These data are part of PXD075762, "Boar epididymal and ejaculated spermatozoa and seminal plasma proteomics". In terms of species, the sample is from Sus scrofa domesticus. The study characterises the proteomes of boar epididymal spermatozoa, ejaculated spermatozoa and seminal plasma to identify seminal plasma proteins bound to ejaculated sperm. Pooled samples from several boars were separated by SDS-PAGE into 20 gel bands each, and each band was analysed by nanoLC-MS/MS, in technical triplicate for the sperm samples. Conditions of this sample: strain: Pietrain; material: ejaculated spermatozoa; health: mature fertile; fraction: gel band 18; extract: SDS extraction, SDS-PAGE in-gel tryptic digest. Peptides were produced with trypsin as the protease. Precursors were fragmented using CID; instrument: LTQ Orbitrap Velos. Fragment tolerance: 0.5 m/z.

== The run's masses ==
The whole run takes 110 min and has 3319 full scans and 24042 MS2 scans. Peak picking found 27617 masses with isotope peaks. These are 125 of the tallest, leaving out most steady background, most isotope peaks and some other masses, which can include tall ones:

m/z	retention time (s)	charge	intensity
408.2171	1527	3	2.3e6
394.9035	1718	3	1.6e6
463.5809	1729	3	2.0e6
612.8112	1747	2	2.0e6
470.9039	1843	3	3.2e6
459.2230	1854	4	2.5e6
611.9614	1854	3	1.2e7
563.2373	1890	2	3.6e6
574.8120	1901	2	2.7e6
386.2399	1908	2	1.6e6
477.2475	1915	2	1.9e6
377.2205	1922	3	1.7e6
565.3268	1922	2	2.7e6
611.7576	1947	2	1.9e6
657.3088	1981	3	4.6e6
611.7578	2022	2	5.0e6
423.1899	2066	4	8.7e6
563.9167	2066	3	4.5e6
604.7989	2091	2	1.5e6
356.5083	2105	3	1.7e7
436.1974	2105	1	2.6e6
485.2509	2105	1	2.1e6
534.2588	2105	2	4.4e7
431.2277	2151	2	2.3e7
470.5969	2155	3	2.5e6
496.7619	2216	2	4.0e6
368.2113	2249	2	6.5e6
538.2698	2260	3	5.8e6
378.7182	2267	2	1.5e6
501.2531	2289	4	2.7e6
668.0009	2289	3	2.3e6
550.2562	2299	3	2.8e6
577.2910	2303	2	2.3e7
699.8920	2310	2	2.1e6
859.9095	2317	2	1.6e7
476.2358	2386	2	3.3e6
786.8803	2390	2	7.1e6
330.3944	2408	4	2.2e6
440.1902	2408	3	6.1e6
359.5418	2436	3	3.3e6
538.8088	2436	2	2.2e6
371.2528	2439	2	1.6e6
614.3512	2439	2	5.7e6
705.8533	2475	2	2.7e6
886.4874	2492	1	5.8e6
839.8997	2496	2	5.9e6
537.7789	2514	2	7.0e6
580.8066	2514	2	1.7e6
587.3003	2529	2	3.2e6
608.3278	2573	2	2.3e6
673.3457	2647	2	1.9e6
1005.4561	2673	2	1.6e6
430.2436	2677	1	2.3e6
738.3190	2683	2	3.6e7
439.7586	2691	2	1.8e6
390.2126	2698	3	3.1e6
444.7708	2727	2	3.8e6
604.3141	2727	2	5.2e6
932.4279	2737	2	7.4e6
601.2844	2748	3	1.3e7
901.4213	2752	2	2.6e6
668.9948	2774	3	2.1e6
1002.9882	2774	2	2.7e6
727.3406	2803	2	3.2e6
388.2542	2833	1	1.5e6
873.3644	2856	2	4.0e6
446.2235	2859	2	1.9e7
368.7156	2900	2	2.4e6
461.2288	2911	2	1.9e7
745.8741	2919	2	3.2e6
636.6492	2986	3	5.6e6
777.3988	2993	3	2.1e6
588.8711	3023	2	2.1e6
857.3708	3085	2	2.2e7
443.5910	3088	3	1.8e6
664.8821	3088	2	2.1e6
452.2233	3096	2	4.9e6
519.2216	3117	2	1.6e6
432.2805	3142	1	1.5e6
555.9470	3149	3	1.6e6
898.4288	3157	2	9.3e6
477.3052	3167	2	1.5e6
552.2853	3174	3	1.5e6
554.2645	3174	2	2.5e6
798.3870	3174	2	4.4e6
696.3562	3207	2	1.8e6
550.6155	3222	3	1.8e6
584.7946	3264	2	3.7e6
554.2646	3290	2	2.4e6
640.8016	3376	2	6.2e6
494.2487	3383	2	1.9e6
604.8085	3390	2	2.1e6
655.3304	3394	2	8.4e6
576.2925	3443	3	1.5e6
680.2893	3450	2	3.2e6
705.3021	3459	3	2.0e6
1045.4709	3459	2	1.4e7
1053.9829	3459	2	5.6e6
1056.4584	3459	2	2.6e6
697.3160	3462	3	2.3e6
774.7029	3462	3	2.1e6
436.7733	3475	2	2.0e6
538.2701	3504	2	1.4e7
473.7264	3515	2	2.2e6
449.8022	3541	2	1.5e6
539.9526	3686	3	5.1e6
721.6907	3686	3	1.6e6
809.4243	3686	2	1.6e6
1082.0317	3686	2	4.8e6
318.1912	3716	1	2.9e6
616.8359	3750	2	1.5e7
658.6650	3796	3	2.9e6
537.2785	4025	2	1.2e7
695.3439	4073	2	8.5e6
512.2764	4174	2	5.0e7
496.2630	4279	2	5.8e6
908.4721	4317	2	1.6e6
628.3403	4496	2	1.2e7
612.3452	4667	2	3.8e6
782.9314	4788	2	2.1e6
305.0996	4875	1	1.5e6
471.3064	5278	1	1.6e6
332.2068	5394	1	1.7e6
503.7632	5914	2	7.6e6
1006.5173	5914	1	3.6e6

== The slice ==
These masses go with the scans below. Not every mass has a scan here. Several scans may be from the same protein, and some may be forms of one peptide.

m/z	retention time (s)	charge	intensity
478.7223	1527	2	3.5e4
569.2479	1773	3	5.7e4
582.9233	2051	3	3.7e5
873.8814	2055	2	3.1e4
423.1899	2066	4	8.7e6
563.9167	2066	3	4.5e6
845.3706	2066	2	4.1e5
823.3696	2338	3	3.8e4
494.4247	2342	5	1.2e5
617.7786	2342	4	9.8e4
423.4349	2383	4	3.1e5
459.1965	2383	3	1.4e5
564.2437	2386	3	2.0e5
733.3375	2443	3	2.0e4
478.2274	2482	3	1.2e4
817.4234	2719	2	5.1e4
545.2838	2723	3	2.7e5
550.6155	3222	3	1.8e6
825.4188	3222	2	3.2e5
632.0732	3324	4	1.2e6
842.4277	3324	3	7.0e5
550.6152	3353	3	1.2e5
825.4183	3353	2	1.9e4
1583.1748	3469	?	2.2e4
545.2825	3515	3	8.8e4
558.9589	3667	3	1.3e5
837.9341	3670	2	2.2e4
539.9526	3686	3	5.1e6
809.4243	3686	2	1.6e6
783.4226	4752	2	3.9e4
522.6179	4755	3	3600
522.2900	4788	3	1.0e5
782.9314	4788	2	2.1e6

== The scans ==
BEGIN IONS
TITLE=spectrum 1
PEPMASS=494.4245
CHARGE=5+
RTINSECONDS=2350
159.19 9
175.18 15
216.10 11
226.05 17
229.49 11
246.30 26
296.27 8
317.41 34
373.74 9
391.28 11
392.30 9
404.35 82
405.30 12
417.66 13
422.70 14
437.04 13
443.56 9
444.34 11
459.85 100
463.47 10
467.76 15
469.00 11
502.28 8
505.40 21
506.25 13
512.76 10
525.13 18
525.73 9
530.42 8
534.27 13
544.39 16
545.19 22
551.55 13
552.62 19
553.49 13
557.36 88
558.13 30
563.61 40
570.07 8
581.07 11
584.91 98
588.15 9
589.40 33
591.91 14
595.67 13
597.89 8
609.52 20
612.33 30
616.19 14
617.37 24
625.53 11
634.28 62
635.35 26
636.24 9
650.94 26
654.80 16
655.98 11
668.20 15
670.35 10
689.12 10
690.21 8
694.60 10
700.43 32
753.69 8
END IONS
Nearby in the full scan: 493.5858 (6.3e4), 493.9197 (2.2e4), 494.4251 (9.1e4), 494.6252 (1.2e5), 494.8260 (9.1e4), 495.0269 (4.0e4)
Ranking:
  NEKFDFGHWGHC(+57.02)REYTSAAR (confidence 0.99)
Peaks accounted for: 404.35 = y4, 634.28 = b5, 563.61 = y14^3+, 317.41 = y3, 612.33 = y15^3+, 635.35 = b5 isotope, 246.30 = y2, 505.40 = y5, 175.18 = y1, 405.30 = y4 isotope, 391.28 = b6^2+, 159.19 = W immonium

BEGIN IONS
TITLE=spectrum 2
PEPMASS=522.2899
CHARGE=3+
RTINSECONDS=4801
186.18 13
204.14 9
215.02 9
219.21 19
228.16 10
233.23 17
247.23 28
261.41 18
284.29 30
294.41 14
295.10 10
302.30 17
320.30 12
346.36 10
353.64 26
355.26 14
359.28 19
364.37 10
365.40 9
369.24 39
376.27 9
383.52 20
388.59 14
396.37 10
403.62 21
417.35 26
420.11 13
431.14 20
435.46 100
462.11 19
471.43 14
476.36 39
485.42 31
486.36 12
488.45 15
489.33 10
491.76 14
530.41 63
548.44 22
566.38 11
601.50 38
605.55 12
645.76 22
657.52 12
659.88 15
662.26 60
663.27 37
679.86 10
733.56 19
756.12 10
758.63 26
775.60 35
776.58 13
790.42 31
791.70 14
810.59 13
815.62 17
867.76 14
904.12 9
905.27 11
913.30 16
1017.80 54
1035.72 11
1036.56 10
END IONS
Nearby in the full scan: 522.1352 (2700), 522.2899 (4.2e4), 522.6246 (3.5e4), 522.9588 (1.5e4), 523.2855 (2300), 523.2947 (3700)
Ranking:
  VFVAIPYLNLAC(+57.02)GK (confidence 0.99)
Peaks accounted for: 435.46 = y4, 530.41 = b5, 662.26 = y6, 1017.80 = b9, 601.50 = b11^2+, 775.60 = y7, 790.42 = b7, 247.23 = b2, 417.35 = b4, 548.44 = y5, 219.21 = a2, 733.56 = y13^2+, 659.88 = y12^2+, 388.59 = y7^2+, 776.58 = y7 isotope, 186.18 = y2-18, 1035.72 = y9, 364.37 = y3, 346.36 = b3, 204.14 = y2

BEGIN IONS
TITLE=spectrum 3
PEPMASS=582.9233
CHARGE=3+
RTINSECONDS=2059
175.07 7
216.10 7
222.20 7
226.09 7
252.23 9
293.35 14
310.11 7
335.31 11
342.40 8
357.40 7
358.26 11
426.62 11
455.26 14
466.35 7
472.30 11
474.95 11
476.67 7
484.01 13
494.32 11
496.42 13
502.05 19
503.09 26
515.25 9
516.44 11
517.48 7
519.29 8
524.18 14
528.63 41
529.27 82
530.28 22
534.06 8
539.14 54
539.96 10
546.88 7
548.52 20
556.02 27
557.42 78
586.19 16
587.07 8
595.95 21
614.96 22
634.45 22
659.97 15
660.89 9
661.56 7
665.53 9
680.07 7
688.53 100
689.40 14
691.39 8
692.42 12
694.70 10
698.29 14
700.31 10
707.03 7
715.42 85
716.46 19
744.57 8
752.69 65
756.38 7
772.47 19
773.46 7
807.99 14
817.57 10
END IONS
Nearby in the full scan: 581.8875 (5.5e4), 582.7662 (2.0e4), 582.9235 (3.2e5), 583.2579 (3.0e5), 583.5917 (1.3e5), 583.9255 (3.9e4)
Ranking:
  NEKFDFGH(+57.02)WGHC(+57.02)R (confidence 0.35)
  NEKFD(+57.02)FGHWGHC(+57.02)R (confidence 0.20)
  NEK(+57.02)FDFGHWGHC(+57.02)R (confidence 0.15)
Localization is not certain.
Fragments explained for the first candidate: 688.53 = y10^2+, 715.42 = y5, 529.27 = y4, 557.42 = y8^2+, 752.69 = y11^2+, 530.28 = y4 isotope, 634.45 = b5, 614.96 = y9^2+, 716.46 = y5 isotope, 455.26 = y6^2+ or y3-17, 484.01 = y7^2+, 472.30 = y3, 335.31 = y2, 358.26 = y5^2+, 519.29 = b4, 707.03 = b11^2+, 226.09 = b2-18, 175.07 = y1, 216.10 = a2

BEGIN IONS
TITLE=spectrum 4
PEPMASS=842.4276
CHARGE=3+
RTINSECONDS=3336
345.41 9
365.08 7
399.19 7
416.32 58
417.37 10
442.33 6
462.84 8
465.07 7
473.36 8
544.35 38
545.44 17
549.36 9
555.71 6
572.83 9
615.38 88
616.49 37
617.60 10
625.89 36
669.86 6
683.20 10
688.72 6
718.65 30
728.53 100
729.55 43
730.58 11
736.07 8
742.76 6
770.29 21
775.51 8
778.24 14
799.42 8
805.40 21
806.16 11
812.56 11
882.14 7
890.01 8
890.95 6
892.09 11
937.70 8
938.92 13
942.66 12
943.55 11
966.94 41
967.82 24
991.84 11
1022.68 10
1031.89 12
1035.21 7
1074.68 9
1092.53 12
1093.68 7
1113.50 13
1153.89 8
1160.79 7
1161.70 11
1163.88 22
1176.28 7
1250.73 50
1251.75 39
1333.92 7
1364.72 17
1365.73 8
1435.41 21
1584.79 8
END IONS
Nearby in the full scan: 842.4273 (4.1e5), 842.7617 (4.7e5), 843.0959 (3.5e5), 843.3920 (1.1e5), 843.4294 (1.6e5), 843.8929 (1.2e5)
Ranking:
  ISTYEGPKTDC(+57.02)IW(+31.99)TILAKPGSR (confidence 0.90)
Peaks accounted for: 728.53 = y7, 615.38 = y6, 416.32 = y4, 729.55 = y7 isotope, 966.94 = y17^2+, 544.35 = y5, 616.49 = y6 isotope, 625.89 = y16^3+, 545.44 = y5 isotope, 942.66 = y9, 1092.53 = b10, 991.84 = b17^2+, 417.37 = y4 isotope, 683.20 = b12^2+, 1160.79 = y10, 1093.68 = b10 isotope, 399.19 = y4-17, 1176.28 = b21^2+

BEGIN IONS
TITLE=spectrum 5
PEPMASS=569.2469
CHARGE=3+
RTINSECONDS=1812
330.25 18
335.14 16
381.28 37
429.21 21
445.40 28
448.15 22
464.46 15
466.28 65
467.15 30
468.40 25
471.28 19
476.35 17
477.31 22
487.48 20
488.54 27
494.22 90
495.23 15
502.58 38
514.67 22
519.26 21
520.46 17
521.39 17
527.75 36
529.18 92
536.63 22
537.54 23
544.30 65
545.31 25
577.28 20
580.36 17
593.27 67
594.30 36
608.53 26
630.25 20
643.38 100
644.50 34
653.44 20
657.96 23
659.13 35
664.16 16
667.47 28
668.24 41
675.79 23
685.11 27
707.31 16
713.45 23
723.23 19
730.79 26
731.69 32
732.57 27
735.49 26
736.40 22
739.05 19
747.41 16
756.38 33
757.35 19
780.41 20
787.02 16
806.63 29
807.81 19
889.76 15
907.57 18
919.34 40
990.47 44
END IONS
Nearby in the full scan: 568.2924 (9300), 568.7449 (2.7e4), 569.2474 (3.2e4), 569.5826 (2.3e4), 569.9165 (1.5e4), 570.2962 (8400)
Ranking:
  NEKFDFGHW(+15.99)GHC(+57.02)R (confidence 0.30)
  NEKFDFGH(+15.99)WGHC(+57.02)R (confidence 0.15)
  NEKFDFGHWGH(+15.99)C(+57.02)R (confidence 0.15)
Localization is not certain.
Fragments explained for the first candidate: 529.18 = y4, 668.24 = y10^2+, 731.69 = y11^2+, 488.54 = b8^2+ or y11^3+, 536.63 = y8^2+, 519.26 = b4, 335.14 = y2

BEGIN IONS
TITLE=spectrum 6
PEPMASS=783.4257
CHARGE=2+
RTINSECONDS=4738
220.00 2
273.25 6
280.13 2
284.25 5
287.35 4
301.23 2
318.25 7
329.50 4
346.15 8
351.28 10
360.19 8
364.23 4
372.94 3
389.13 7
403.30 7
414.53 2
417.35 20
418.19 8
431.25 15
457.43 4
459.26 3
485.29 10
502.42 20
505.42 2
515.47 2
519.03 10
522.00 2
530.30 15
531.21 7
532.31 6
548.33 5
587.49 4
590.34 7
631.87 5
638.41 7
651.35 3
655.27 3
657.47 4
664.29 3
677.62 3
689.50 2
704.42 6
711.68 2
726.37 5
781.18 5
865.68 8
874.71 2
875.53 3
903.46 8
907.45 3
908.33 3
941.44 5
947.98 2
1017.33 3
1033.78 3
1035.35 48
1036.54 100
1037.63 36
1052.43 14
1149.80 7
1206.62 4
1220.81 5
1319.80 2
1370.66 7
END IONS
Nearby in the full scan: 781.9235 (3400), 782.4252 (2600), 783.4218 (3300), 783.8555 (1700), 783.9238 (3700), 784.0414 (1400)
Against scan 2, the neutral mass is about 0.99 Da heavier. Shared peaks include scan 2's b4, b5, y3 and y5.
Ranking:
  VFVAIPYLN(+0.98)LAC(+57.02)GK (confidence 0.98)
Peaks accounted for: 1036.54 = y9, 1037.63 = y9 isotope, 417.35 = b4, 502.42 = a5, 530.30 = b5, 519.03 = y9^2+, 903.46 = b8, 318.25 = a3, 1220.81 = y11, 548.33 = y5, 364.23 = y3, 875.53 = a8, 1319.80 = y12

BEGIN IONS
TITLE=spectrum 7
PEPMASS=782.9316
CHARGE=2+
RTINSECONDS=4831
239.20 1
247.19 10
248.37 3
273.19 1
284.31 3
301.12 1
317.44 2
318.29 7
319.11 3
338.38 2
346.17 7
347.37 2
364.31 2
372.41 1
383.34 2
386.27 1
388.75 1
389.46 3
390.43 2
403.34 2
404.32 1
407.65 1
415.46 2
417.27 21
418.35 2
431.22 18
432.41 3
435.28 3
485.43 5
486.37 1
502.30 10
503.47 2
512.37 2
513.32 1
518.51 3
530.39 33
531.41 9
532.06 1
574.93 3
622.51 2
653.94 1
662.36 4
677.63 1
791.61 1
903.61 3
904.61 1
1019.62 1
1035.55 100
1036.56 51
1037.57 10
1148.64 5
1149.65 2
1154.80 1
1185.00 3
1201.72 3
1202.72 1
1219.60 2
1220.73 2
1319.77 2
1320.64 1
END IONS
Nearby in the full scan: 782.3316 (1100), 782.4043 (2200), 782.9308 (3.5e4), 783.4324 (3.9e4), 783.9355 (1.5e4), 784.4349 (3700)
Same neutral mass as scan 2, in a different charge state. Shared peaks include that scan's b2, b4, b5, y4, y6 and y9.
Ranking:
  VFVAIPYLNLAC(+57.02)GK (confidence 0.99)
Peaks accounted for: 1035.55 = y9, 1036.56 = y9 isotope, 530.39 = b5, 417.27 = b4, 247.19 = b2, 502.30 = a5, 531.41 = b5 isotope, 318.29 = a3, 1148.64 = y10, 662.36 = y6, 518.51 = y9^2+, 574.93 = y10^2+, 435.28 = y4, 903.61 = b8, 1201.72 = b11, 1149.65 = y10 isotope, 418.35 = b4 isotope, 1219.60 = y11, 904.61 = b8 isotope

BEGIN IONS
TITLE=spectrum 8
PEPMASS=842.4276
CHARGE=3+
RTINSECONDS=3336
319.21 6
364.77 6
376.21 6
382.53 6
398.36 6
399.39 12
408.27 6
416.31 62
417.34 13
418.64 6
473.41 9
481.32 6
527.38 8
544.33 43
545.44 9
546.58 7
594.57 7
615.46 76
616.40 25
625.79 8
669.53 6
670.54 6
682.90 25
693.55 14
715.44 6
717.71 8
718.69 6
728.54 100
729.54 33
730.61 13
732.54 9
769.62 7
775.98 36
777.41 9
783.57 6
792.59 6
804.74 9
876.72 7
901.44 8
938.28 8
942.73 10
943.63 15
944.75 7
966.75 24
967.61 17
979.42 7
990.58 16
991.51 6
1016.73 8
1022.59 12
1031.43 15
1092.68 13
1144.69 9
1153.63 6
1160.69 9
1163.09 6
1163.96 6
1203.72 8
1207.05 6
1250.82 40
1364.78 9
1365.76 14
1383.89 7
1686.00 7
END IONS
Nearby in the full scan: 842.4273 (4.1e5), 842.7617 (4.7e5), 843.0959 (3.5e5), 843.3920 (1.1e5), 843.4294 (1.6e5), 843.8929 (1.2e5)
The same precursor as scan 4 and at about the same time. Recurring here: that scan's y4, y5, y6, y7, y9, y10, y16^3+ and y17^2+.
Ranking:
  ISTYEGPKTDC(+57.02)IW(+31.99)TILAKPGSR (confidence 0.90)
Peaks accounted for: 728.54 = y7, 615.46 = y6, 416.31 = y4, 544.33 = y5, 775.98 = y20^3+, 729.54 = y7 isotope, 616.40 = y6 isotope, 966.75 = y17^2+, 1031.43 = y18^2+, 1365.76 = b12, 417.34 = y4 isotope, 1092.68 = b10, 942.73 = y9, 545.44 = y5 isotope, 1160.69 = y10, 938.28 = y16^2+, 625.79 = y16^3+, 527.38 = y5-17, 717.71 = y12^2+, 876.72 = b8, 319.21 = y3, 364.77 = y7^2+, 1163.09 = y20^2+, 783.57 = b13-18^2+, 792.59 = b13^2+, 398.36 = y4-18

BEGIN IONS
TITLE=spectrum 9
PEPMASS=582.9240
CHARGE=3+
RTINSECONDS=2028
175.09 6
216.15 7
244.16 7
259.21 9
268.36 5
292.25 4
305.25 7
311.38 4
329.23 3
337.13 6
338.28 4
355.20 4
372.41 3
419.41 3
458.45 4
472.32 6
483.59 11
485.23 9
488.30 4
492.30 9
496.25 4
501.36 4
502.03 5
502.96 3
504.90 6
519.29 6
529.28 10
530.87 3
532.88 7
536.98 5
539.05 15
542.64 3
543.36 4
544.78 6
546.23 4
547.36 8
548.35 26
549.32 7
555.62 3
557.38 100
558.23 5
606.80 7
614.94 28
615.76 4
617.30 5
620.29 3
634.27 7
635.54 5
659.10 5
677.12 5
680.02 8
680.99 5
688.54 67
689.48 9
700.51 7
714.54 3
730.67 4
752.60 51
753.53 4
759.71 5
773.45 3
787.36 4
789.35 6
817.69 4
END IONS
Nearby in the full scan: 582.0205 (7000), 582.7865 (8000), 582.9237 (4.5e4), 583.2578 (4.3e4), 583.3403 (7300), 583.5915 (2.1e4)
Ranking:
  NEKFDFGH(+57.02)WGHC(+57.02)R (confidence 0.50)
  NEKFDFGHWGH(+57.02)C(+57.02)R (confidence 0.20)
Localization is not certain.
Fragments explained for the first candidate: 557.38 = y8^2+, 688.54 = y10^2+, 752.60 = y11^2+, 614.94 = y9^2+, 539.05 = y12-18^3+, 483.59 = y7^2+, 529.28 = y4, 634.27 = b5, 216.15 = a2, 244.16 = b2, 519.29 = b4, 472.32 = y3, 175.09 = y1

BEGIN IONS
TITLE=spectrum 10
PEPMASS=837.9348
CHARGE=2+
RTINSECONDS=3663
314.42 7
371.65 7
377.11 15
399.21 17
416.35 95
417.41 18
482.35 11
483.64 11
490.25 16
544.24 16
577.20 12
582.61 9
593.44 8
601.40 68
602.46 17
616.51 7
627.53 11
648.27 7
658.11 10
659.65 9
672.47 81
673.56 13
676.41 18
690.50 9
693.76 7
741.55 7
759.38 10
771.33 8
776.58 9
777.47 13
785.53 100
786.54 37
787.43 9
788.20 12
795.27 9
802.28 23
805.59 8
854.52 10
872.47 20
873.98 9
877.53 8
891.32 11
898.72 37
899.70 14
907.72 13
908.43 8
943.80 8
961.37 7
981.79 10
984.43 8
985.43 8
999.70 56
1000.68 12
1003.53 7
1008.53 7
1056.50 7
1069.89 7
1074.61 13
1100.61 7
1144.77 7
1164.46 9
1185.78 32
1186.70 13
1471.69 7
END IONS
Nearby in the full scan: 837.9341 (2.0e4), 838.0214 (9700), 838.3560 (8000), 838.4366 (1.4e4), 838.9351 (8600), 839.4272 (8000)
Ranking:
  TDC(+57.02)IWTILAK(+57.02)PGSR (confidence 0.90)
Peaks accounted for: 785.53 = y7, 416.35 = y4, 672.47 = y6, 601.40 = y5, 999.70 = y9, 786.54 = y7 isotope, 898.72 = y8, 1185.78 = y10, 872.47 = b7-18, 676.41 = b5, 417.41 = y4 isotope, 602.46 = y5 isotope, 399.21 = y4-17, 490.25 = b4, 377.11 = b3, 899.70 = y8 isotope, 1074.61 = b9, 673.56 = y6 isotope, 777.47 = b6, 1186.70 = y10 isotope, 1000.68 = y9 isotope, 759.38 = b6-18, 593.44 = y10^2+, 648.27 = a5, 1003.53 = b8, 1056.50 = b9-18

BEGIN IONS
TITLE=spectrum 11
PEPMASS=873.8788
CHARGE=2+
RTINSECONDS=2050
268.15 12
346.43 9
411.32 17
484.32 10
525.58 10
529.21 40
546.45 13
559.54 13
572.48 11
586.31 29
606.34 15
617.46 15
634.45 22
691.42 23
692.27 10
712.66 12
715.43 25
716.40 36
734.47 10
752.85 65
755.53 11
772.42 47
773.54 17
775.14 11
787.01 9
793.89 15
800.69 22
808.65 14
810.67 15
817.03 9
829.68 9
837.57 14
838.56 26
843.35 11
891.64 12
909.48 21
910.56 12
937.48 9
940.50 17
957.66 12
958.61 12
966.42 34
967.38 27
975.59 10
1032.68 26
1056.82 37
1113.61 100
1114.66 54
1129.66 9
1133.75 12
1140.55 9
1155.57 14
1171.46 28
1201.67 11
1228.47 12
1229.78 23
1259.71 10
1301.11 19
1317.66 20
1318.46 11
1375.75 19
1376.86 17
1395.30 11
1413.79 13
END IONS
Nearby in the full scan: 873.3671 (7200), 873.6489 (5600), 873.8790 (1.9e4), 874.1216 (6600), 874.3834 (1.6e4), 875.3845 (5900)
Ranking:
  NEKFDFGHWGH(+57.02)C(+57.02)R (confidence 0.70)
Peaks accounted for: 1113.61 = y8, 1114.66 = y8 isotope, 772.42 = y5, 529.21 = y3, 966.42 = y7, 586.31 = y4, 838.56 = b7, 634.45 = b5, 909.48 = y6, 1375.75 = y10, 773.54 = y5 isotope, 1376.86 = y10 isotope, 617.46 = b5-17, 606.34 = a5, 957.66 = b8-18, 910.56 = y6 isotope, 1228.47 = y9, 1201.67 = b10-17, 975.59 = b8, 817.03 = y12^2+

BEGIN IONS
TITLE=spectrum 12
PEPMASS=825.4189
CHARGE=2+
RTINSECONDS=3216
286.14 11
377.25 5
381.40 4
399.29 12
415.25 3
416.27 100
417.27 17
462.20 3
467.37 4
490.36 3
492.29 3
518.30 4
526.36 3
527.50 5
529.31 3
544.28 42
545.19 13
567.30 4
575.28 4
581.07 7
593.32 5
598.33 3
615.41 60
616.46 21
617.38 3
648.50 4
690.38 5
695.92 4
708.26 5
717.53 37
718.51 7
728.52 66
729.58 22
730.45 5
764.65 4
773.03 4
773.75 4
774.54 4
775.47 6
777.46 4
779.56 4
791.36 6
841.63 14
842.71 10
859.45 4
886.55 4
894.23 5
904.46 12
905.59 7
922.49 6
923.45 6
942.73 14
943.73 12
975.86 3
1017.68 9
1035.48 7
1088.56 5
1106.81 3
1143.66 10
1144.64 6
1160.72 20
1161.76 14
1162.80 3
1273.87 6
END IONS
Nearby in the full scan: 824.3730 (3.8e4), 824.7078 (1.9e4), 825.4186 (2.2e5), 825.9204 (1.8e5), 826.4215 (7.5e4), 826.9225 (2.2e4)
Compared with scan 10, this peptide measures about 25.03 Da lighter. The peaks in common include scan 10's b3, b4 and y4. Moved by the same mass, divided by the ion's charge: scan 10's y10 to 1160.72, y10^2+ to 581.07.
Ranking:
  TDC(+57.02)IW(+31.99)TILAKPGSR (confidence 0.90)
Peaks accounted for: 416.27 = y4, 728.52 = y7, 615.41 = y6, 544.28 = y5, 717.53 = y12^2+, 729.58 = y7 isotope, 616.46 = y6 isotope, 1160.72 = y10, 417.27 = y4 isotope, 841.63 = y8, 942.73 = y9, 1161.76 = y10 isotope, 545.19 = y5 isotope, 399.29 = y4-17, 904.46 = b7-18, 1143.66 = y10-17, 581.07 = y10^2+, 1035.48 = b8, 905.59 = b7-18 isotope, 922.49 = b7, 1273.87 = y11, 1144.64 = y10-17 isotope, 791.36 = b6-18, 377.25 = b3, 1088.56 = b9-18, 708.26 = b5, 690.38 = b5-18, 490.36 = b4, 526.36 = y5-18, 462.20 = a4, 598.33 = y6-17

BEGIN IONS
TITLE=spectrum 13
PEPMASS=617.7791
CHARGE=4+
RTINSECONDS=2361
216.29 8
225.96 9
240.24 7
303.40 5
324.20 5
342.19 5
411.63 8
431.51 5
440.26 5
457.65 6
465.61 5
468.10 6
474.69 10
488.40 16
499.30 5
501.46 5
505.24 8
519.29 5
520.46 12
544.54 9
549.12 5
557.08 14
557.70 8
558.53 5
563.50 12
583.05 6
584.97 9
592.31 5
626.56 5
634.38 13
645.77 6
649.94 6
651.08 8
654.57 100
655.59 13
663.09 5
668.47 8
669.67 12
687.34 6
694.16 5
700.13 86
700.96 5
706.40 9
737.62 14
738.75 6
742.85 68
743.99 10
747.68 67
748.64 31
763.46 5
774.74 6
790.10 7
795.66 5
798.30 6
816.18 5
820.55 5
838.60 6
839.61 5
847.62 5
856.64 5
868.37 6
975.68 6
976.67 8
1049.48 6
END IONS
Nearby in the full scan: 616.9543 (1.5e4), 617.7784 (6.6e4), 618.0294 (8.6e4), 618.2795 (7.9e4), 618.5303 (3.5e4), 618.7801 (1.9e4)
Same neutral mass as scan 1, in a different charge state and at about the same time. Recurring here: scan 1's b5, y5 and y14^3+.
Ranking:
  NEKFDFGHWGHC(+57.02)REYTSAAR (confidence 0.99)
Peaks accounted for: 654.57 = y11^2+, 700.13 = y17^3+, 747.68 = y12^2+, 488.40 = b8^2+ or y5-17, 634.38 = b5, 563.50 = y14^3+, 544.54 = y13^3+, 216.29 = a2, 505.24 = y5, 668.47 = y6, 838.60 = b7, 763.46 = b6-18, 816.18 = y13^2+, 519.29 = b4

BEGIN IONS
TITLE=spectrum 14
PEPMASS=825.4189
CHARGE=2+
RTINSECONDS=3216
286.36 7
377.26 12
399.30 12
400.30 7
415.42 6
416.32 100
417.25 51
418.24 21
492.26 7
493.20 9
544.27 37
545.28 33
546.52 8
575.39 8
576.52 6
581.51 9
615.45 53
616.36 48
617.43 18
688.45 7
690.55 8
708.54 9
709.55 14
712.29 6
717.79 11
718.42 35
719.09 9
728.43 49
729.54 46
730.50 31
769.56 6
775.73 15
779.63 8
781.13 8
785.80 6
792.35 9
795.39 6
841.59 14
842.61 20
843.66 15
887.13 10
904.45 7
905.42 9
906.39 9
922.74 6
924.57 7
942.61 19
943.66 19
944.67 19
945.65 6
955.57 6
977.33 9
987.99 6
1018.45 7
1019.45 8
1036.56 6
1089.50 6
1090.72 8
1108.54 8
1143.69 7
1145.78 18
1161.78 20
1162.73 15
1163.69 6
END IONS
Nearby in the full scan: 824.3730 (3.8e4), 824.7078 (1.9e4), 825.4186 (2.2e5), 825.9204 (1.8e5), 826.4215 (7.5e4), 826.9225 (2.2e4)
Same precursor as scan 12 and at about the same time. The peaks in common include that scan's b3, y4, y5, y6, y7, y8 and y9.
Ranking:
  TDC(+57.02)IW(+31.99)TILAKPGSR (confidence 0.90)
Peaks accounted for: 416.32 = y4, 615.45 = y6, 728.43 = y7, 544.27 = y5, 942.61 = y9, 841.59 = y8, 377.26 = b3, 399.30 = y4-17, 792.35 = b6-17, 904.45 = b7-18, 1143.69 = y10-17, 924.57 = y9-18, 1089.50 = b9-17

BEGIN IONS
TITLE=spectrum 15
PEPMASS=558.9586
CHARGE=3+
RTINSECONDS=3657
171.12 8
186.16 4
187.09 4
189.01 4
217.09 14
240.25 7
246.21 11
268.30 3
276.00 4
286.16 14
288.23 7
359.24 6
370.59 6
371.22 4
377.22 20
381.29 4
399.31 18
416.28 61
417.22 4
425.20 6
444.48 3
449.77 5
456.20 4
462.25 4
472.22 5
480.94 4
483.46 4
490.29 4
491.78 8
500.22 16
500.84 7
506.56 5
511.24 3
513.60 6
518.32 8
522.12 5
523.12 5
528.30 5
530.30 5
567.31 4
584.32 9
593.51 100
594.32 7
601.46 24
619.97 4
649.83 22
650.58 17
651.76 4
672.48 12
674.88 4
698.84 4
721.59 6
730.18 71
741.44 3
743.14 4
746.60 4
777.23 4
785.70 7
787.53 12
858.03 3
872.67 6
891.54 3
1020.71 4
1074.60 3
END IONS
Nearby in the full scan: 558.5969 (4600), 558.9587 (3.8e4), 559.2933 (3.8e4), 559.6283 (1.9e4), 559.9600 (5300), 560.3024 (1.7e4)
Same neutral mass as scan 10, in a different charge state and at about the same time. Shared peaks include that scan's b3, b4, b9, y4, y5, y6 and y10^2+.
Ranking:
  TDC(+57.02)IWTILAK(+57.02)PGSR (confidence 0.75)
Peaks accounted for: 593.51 = y10^2+, 730.18 = y12^2+, 416.28 = y4, 601.46 = y5, 649.83 = y11^2+, 377.22 = b3, 399.31 = y4-17, 500.22 = y9^2+, 217.09 = b2, 787.53 = y13^2+, 672.48 = y6, 584.32 = y5-17 or y10-18^2+, 491.78 = y9-17^2+ or y9-18^2+, 359.24 = b3-18, 449.77 = y8^2+, 417.22 = y4 isotope, 490.29 = b4, 1074.60 = b9

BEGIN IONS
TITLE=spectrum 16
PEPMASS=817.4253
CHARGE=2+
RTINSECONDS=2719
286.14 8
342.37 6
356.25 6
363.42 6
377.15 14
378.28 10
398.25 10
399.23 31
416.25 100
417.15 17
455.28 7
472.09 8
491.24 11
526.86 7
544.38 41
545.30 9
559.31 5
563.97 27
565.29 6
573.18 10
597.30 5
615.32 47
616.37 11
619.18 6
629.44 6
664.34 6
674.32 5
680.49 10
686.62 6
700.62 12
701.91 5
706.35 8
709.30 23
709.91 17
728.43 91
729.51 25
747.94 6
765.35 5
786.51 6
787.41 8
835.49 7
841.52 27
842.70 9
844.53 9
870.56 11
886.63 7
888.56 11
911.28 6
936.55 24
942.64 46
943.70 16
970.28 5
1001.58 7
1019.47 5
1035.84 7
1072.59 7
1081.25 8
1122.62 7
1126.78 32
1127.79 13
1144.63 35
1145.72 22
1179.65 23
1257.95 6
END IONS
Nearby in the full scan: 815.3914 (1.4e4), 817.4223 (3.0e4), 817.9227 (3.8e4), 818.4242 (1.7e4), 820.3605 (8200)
Compared with scan 10, this peptide measures about 41.02 Da lighter. Recurring here: that scan's b3 and y4. Shifted by that mass, divided by the ion's charge: that scan's y10 to 1144.63, y10^2+ to 573.18.
Ranking:
  TDC(+57.02)IW(+15.99)TILAKPGSR (confidence 0.90)
Peaks accounted for: 416.25 = y4, 728.43 = y7, 615.32 = y6, 942.64 = y9, 544.38 = y5, 1144.63 = y10, 399.23 = y4-17, 563.97 = y10-18^2+, 841.52 = y8, 729.51 = y7 isotope, 709.30 = y12^2+, 1145.72 = y10 isotope, 417.15 = y4 isotope, 943.70 = y9 isotope, 377.15 = b3, 700.62 = y12-18^2+, 616.37 = y6 isotope, 573.18 = y10^2+, 398.25 = y4-18, 545.30 = y5 isotope, 842.70 = y8 isotope, 1001.58 = b8-18, 1072.59 = b9-18, 664.34 = a5, 629.44 = y11^2+, 765.35 = a6, 1019.47 = b8, 674.32 = b5-18, 597.30 = y6-18

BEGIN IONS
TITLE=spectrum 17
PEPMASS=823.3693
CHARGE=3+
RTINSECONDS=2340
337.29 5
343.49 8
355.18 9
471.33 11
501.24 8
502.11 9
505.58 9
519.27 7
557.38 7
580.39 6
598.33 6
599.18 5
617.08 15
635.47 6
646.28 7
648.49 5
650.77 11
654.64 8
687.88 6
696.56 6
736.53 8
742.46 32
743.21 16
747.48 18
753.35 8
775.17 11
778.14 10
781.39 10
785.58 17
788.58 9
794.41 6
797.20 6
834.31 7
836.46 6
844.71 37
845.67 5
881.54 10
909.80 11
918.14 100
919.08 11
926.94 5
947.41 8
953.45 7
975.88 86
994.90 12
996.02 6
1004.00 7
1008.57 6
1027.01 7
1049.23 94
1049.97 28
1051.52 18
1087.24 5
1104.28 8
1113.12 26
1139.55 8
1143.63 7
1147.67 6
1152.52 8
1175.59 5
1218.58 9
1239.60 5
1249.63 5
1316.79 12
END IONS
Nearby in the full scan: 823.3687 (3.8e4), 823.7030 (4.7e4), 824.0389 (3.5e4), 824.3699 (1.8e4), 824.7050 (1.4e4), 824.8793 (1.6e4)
Ranking:
  NEKFDFGHWGHC(+57.02)REYTSAAR (confidence 0.99)
Peaks accounted for: 918.14 = y15^2+, 1049.23 = y17^2+, 975.88 = y16^2+, 844.71 = y14^2+, 742.46 = y18^3+, 1113.12 = y18^2+, 747.48 = y12^2+, 785.58 = y19^3+, 650.77 = y16^3+, 781.39 = b6, 355.18 = b3-17, 1218.58 = b10, 502.11 = b4-17, 947.41 = a8, 501.24 = b4-18, 519.27 = b4, 953.45 = y8, 1143.63 = b9-18, 1147.67 = b19^2+, 836.46 = b13^2+

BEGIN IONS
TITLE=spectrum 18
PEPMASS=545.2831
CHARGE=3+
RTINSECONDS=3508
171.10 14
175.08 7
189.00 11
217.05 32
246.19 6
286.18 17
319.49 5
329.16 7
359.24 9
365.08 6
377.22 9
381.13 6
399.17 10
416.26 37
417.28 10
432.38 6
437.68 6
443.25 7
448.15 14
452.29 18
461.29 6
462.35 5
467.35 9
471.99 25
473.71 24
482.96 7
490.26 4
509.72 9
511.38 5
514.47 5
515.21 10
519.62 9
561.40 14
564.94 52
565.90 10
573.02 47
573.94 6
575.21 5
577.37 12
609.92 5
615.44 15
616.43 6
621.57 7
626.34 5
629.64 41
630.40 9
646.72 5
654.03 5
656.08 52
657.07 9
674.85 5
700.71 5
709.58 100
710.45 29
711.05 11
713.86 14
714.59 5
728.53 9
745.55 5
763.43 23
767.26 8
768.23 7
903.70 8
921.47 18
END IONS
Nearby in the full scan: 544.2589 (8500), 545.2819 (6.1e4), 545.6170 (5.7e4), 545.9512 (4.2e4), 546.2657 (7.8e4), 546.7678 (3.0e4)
Same neutral mass as scan 16, in a different charge state, but 13 min later. Shared peaks include scan 16's b3, y4, y6, y7, y10^2+, y11^2+ and y12^2+.
Ranking:
  TDC(+57.02)IW(+15.99)TILAKPGSR (confidence 0.75)
Peaks accounted for: 709.58 = y12^2+, 573.02 = y10^2+, 629.64 = y11^2+, 416.26 = y4, 217.05 = b2, 471.99 = y9^2+, 615.44 = y6, 189.00 = a2 or b3^2+, 399.17 = y4-17, 417.28 = y4 isotope, 377.22 = b3, 728.53 = y7, 359.24 = b3-18, 175.08 = y1, 616.43 = y6 isotope, 609.92 = b10^2+, 490.26 = b4

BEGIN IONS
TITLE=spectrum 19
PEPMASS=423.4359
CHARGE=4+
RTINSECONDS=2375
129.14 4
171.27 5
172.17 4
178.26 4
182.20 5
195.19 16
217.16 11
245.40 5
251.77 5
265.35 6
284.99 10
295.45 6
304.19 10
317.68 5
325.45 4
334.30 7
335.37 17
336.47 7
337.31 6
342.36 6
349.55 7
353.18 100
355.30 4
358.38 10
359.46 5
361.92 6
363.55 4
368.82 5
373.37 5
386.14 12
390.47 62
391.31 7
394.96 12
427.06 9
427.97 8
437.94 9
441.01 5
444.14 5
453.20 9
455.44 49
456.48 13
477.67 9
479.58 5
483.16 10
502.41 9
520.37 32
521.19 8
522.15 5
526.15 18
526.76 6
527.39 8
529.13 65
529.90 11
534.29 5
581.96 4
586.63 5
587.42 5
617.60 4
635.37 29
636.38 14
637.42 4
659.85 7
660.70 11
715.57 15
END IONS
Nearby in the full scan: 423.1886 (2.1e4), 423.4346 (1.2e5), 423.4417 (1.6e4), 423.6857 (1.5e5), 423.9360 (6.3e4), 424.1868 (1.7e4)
Compared with scan 17, this peptide measures about 777.37 Da lighter. Shifted by that mass, divided by the ion's charge: scan 17's y12^2+ to 358.38 (y5^2+ here), y18^3+ to 483.16 (y11^3+ here), y19^3+ to 526.15 (y12^3+ here).
Ranking:
  N(+0.98)EKFDFGHWGHC(+57.02)R (confidence 0.98)
Peaks accounted for: 353.18 = y8^3+, 529.13 = y8^2+ or y4, 455.44 = y7^2+, 520.37 = b4, 635.37 = b5, 526.15 = y12^3+, 335.37 = y2, 715.57 = y5 or y11-17^2+, 636.38 = b5 isotope, 217.16 = a2, 358.38 = y5^2+, 284.99 = y6^3+, 483.16 = y11^3+, 304.19 = y7^3+, 502.41 = b4-18, 427.06 = y6^2+, 453.20 = b11^3+, 521.19 = b4 isotope, 659.85 = y10^2+, 373.37 = b3, 355.30 = b3-18, 581.96 = b9^2+

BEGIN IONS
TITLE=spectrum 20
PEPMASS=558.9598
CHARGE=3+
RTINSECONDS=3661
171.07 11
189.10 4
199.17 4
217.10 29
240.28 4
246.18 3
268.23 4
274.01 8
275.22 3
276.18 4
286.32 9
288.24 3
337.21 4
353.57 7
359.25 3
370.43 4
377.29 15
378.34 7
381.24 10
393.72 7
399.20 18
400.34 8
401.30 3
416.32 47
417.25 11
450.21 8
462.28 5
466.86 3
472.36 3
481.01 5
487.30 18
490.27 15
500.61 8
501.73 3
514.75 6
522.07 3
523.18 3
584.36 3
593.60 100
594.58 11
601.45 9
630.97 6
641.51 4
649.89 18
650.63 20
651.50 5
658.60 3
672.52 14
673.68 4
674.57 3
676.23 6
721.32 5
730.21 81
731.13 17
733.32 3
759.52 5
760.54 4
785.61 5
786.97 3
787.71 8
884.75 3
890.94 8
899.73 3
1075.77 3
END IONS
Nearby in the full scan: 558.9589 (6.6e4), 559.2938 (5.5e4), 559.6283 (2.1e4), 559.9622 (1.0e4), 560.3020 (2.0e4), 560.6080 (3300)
Same neutral mass as scan 10, at another charge and at about the same time. The peaks in common include scan 10's b3, b4, y4, y5, y6, y7 and y10^2+.
Ranking:
  TDC(+57.02)IWTILAK(+57.02)PGSR (confidence 0.75)
Peaks accounted for: 593.60 = y10^2+, 730.21 = y12^2+, 416.32 = y4, 217.10 = b2, 487.30 = y12^3+, 399.20 = y4-17, 649.89 = y11^2+, 377.29 = b3, 490.27 = b4, 672.52 = y6, 417.25 = y4 isotope, 601.45 = y5, 787.71 = y13^2+, 450.21 = y8^2+, 500.61 = y9^2+, 462.28 = a4, 785.61 = y7, 199.17 = b2-18, 673.68 = y6 isotope, 359.25 = b3-18, 472.36 = b4-18

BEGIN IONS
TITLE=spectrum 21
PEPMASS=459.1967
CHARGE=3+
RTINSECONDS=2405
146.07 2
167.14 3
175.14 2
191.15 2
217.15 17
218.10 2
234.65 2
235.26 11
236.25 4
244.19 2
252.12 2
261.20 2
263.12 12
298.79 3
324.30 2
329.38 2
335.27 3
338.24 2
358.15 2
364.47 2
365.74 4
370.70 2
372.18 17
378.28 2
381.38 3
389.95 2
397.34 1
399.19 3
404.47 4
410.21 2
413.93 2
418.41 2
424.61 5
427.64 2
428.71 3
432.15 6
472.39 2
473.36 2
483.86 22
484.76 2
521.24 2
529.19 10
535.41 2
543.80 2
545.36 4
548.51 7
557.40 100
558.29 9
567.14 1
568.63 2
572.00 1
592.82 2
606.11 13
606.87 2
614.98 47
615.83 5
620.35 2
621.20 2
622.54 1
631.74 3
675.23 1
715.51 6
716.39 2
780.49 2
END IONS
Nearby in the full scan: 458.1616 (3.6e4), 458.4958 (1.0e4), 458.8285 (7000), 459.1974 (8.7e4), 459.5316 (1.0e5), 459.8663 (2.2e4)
Ranking:
  FDFGH(+57.02)WGHC(+57.02)R (confidence 0.75)
Peaks accounted for: 557.40 = y8^2+, 614.98 = y9^2+, 483.86 = y7^2+, 372.18 = y8^3+, 606.11 = y9-18^2+ or y9-17^2+, 263.12 = b2, 235.26 = a2, 529.19 = y4, 715.51 = y5, 335.27 = y2, 472.39 = y3, 175.14 = y1, 716.39 = y5 isotope

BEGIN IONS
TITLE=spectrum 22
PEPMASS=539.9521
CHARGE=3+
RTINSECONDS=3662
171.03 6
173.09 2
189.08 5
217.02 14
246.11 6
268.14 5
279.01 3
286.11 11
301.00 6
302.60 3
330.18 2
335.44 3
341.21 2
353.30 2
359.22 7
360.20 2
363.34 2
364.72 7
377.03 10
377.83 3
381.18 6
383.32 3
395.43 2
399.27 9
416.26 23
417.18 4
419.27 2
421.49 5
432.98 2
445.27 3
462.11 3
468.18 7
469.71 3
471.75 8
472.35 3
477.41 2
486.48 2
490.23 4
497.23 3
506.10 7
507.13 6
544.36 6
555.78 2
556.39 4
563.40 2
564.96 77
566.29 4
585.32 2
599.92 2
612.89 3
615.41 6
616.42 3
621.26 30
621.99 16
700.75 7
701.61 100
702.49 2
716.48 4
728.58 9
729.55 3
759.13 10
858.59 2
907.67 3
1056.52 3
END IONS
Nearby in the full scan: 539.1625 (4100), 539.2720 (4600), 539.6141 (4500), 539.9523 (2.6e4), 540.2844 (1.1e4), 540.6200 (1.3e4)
Compared with scan 10, this peptide measures about 57.02 Da lighter. The peaks in common include that scan's b4 and y4. Moved by the same mass, divided by the ion's charge: scan 10's y5 to 544.36, y6 to 615.41, y7 to 728.58, y10^2+ to 564.96.
Ranking:
  TDC(+57.02)IWTILAKPGSR (confidence 0.99)
Peaks accounted for: 701.61 = y12^2+, 564.96 = y10^2+, 621.26 = y11^2+, 416.26 = y4, 217.02 = b2, 759.13 = y13^2+, 377.03 = b3 or y10^3+, 728.58 = y7, 399.27 = y4-17, 359.22 = b3-18, 364.72 = y7^2+, 544.36 = y5, 615.41 = y6, 421.49 = y8^2+, 417.18 = y4 isotope, 490.23 = b4, 729.55 = y7 isotope, 616.42 = y6 isotope, 360.20 = b3-18 isotope

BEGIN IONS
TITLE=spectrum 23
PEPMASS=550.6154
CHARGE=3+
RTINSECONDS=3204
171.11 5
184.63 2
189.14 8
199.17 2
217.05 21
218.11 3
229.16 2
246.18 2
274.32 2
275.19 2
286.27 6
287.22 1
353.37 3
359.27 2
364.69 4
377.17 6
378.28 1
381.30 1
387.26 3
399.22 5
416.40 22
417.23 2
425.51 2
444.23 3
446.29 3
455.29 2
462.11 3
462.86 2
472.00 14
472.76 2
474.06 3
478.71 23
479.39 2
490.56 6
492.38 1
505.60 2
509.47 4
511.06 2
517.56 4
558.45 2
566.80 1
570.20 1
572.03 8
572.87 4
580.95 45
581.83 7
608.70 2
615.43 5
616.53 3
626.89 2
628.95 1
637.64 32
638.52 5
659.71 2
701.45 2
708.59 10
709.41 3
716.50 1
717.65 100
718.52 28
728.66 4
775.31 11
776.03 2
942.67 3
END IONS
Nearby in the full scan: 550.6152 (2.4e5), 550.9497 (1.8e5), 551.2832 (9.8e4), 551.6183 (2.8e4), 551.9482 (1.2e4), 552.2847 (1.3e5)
Same neutral mass as scan 12, in a different charge state and at about the same time. Recurring here: scan 12's b3, y4, y6, y7, y9, y10^2+ and y12^2+.
Ranking:
  TDC(+57.02)IW(+31.99)TILAKPGSR (confidence 0.90)
Peaks accounted for: 717.65 = y12^2+, 580.95 = y10^2+, 637.64 = y11^2+, 478.71 = y12^3+, 416.40 = y4, 217.05 = b2, 472.00 = y9^2+, 775.31 = y13^2+, 708.59 = b5 or y12-18^2+, 189.14 = a2, 377.17 = b3, 615.43 = y6, 728.66 = y7, 942.67 = y9, 199.17 = b2-18, 417.23 = y4 isotope, 378.28 = b3 isotope

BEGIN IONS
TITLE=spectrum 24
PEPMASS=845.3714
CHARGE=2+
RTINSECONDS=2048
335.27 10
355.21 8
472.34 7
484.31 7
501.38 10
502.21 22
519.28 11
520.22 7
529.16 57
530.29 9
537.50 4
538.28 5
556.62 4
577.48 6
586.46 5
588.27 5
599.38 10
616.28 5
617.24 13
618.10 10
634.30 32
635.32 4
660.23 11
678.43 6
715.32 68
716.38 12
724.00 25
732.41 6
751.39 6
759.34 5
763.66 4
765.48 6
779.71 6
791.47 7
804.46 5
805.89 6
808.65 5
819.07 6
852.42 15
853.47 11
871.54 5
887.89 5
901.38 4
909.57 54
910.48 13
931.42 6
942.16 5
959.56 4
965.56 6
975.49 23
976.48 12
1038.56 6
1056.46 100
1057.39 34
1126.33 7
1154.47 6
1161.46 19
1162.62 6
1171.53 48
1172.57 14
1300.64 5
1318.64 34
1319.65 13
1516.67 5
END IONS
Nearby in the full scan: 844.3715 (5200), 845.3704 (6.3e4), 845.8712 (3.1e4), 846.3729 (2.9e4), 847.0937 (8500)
Compared with scan 17, this peptide measures about 778.36 Da lighter. Shared peaks include that scan's b4. Moved by the same mass, divided by the ion's charge: that scan's y16^2+ to 586.46 (y9^2+ here), y17^2+ to 660.23 (y10^2+ here), y18^2+ to 724.00 (y11^2+ here).
Ranking:
  NEKFDFGHWGHC(+57.02)R (confidence 0.99)
Peaks accounted for: 1056.46 = y8, 715.32 = y5, 529.16 = y4, 909.57 = y7, 1171.53 = y9, 1318.64 = y10, 1057.39 = y8 isotope, 634.30 = b5, 724.00 = y11^2+, 975.49 = b8, 502.21 = b4-17, 1161.46 = b9, 852.42 = y6, 1172.57 = y9 isotope, 910.48 = y7 isotope, 617.24 = b5-17, 1319.65 = y10 isotope, 716.38 = y5 isotope, 976.48 = b8 isotope, 660.23 = y10^2+, 519.28 = b4, 853.47 = y6 isotope, 501.38 = b4-18, 335.27 = y2, 530.29 = y4 isotope, 355.21 = b3-17, 472.34 = y3, 1038.56 = y8-18, 1162.62 = b9 isotope, 1154.47 = y9-17, 586.46 = y9^2+, 1300.64 = y10-18, 616.28 = b5-18, 635.32 = b5 isotope

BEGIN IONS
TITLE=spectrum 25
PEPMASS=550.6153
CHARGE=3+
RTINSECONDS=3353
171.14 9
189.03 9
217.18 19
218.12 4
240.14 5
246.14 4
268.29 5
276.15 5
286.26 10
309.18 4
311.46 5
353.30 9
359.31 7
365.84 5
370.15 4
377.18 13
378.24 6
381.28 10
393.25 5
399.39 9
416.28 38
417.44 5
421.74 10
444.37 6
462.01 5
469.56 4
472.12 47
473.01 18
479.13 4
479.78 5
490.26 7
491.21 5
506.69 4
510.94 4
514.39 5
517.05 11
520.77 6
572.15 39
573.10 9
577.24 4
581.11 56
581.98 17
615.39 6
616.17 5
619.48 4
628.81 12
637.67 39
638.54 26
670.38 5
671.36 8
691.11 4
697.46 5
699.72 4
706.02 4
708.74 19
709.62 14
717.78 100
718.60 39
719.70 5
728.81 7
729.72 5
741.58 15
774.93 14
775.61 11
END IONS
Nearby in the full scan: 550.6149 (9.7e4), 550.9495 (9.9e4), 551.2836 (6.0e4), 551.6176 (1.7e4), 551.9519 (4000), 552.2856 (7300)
The same precursor as scan 23, but 2 min later. Shared peaks include scan 23's b3, y4, y6, y9^2+, y10^2+, y11^2+, y12^2+ and y13^2+.
Ranking:
  TDC(+57.02)IW(+31.99)TILAKPGSR (confidence 0.90)
Peaks accounted for: 717.78 = y12^2+, 581.11 = y10^2+, 472.12 = y9^2+, 637.67 = y11^2+, 416.28 = y4, 217.18 = b2, 774.93 = y13^2+, 377.18 = b3, 517.05 = y13^3+, 421.74 = y8^2+, 189.03 = a2 or b3^2+, 490.26 = b4, 615.39 = y6, 417.44 = y4 isotope

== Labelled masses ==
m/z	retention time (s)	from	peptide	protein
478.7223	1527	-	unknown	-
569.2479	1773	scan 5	NEKFDFGHW(+15.99)GHC(+57.02)R (only a guess)	Sperm-associated acrosin inhibitor (P26461), if the peptide is right
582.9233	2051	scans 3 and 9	NEKFDFGH(+57.02)WGHC(+57.02)R (only a guess)	Sperm-associated acrosin inhibitor (P26461), if the peptide is right
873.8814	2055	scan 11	NEKFDFGHWGH(+57.02)C(+57.02)R (uncertain)	Sperm-associated acrosin inhibitor (P26461), if the peptide is right
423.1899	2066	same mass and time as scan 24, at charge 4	NEKFDFGHWGHC(+57.02)R	Sperm-associated acrosin inhibitor (P26461)
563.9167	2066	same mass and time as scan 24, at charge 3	NEKFDFGHWGHC(+57.02)R	Sperm-associated acrosin inhibitor (P26461)
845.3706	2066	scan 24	NEKFDFGHWGHC(+57.02)R	Sperm-associated acrosin inhibitor (P26461)
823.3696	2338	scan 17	NEKFDFGHWGHC(+57.02)REYTSAAR	Sperm-associated acrosin inhibitor (P26461)
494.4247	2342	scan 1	NEKFDFGHWGHC(+57.02)REYTSAAR	Sperm-associated acrosin inhibitor (P26461)
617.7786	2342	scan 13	NEKFDFGHWGHC(+57.02)REYTSAAR	Sperm-associated acrosin inhibitor (P26461)
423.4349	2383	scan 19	N(+0.98)EKFDFGHWGHC(+57.02)R	Sperm-associated acrosin inhibitor (P26461)
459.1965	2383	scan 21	FDFGH(+57.02)WGHC(+57.02)R (uncertain)	Sperm-associated acrosin inhibitor (P26461), if the peptide is right
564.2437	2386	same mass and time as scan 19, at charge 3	N(+0.98)EKFDFGHWGHC(+57.02)R	Sperm-associated acrosin inhibitor (P26461)
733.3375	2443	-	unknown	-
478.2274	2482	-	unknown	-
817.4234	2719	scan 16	TDC(+57.02)IW(+15.99)TILAKPGSR	Carbohydrate-binding protein AQN-1 (P26322)
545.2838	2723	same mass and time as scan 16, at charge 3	TDC(+57.02)IW(+15.99)TILAKPGSR	Carbohydrate-binding protein AQN-1 (P26322)
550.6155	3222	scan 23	TDC(+57.02)IW(+31.99)TILAKPGSR	Carbohydrate-binding protein AQN-1 (P26322)
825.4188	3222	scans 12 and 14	TDC(+57.02)IW(+31.99)TILAKPGSR	Carbohydrate-binding protein AQN-1 (P26322)
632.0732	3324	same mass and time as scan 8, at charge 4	ISTYEGPKTDC(+57.02)IW(+31.99)TILAKPGSR	Carbohydrate-binding protein AQN-1 (P26322)
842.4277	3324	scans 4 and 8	ISTYEGPKTDC(+57.02)IW(+31.99)TILAKPGSR	Carbohydrate-binding protein AQN-1 (P26322)
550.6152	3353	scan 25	TDC(+57.02)IW(+31.99)TILAKPGSR	Carbohydrate-binding protein AQN-1 (P26322)
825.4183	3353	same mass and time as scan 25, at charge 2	TDC(+57.02)IW(+31.99)TILAKPGSR	Carbohydrate-binding protein AQN-1 (P26322)
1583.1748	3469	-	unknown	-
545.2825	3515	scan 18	TDC(+57.02)IW(+15.99)TILAKPGSR (uncertain)	Carbohydrate-binding protein AQN-1 (P26322), if the peptide is right
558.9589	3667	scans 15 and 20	TDC(+57.02)IWTILAK(+57.02)PGSR (uncertain)	Carbohydrate-binding protein AQN-1 (P26322), if the peptide is right
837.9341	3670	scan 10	TDC(+57.02)IWTILAK(+57.02)PGSR	Carbohydrate-binding protein AQN-1 (P26322)
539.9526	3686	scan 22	TDC(+57.02)IWTILAKPGSR	Carbohydrate-binding protein AQN-1 (P26322)
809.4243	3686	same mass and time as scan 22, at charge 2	TDC(+57.02)IWTILAKPGSR	Carbohydrate-binding protein AQN-1 (P26322)
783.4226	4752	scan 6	VFVAIPYLN(+0.98)LAC(+57.02)GK	Carbohydrate-binding protein AQN-1 (P26322)
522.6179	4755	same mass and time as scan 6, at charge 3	VFVAIPYLN(+0.98)LAC(+57.02)GK	Carbohydrate-binding protein AQN-1 (P26322)
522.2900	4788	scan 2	VFVAIPYLNLAC(+57.02)GK	Carbohydrate-binding protein AQN-1 (P26322)
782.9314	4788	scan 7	VFVAIPYLNLAC(+57.02)GK	Carbohydrate-binding protein AQN-1 (P26322)

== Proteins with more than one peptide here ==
- Scans 1, 13, 17, 19 and 24: 2 peptides of Sperm-associated acrosin inhibitor (P26461). These scans cover residues 77-96 of its 97 residues. Scans 3, 5, 9, 11 and 21 may belong here too.
- Scans 2, 4, 6, 7, 8, 10, 12, 14, 16, 22, 23 and 25: 3 peptides of Carbohydrate-binding protein AQN-1 (P26322). These scans cover residues 20-55 of its 111 residues. Scans 15, 18 and 20 may belong here too.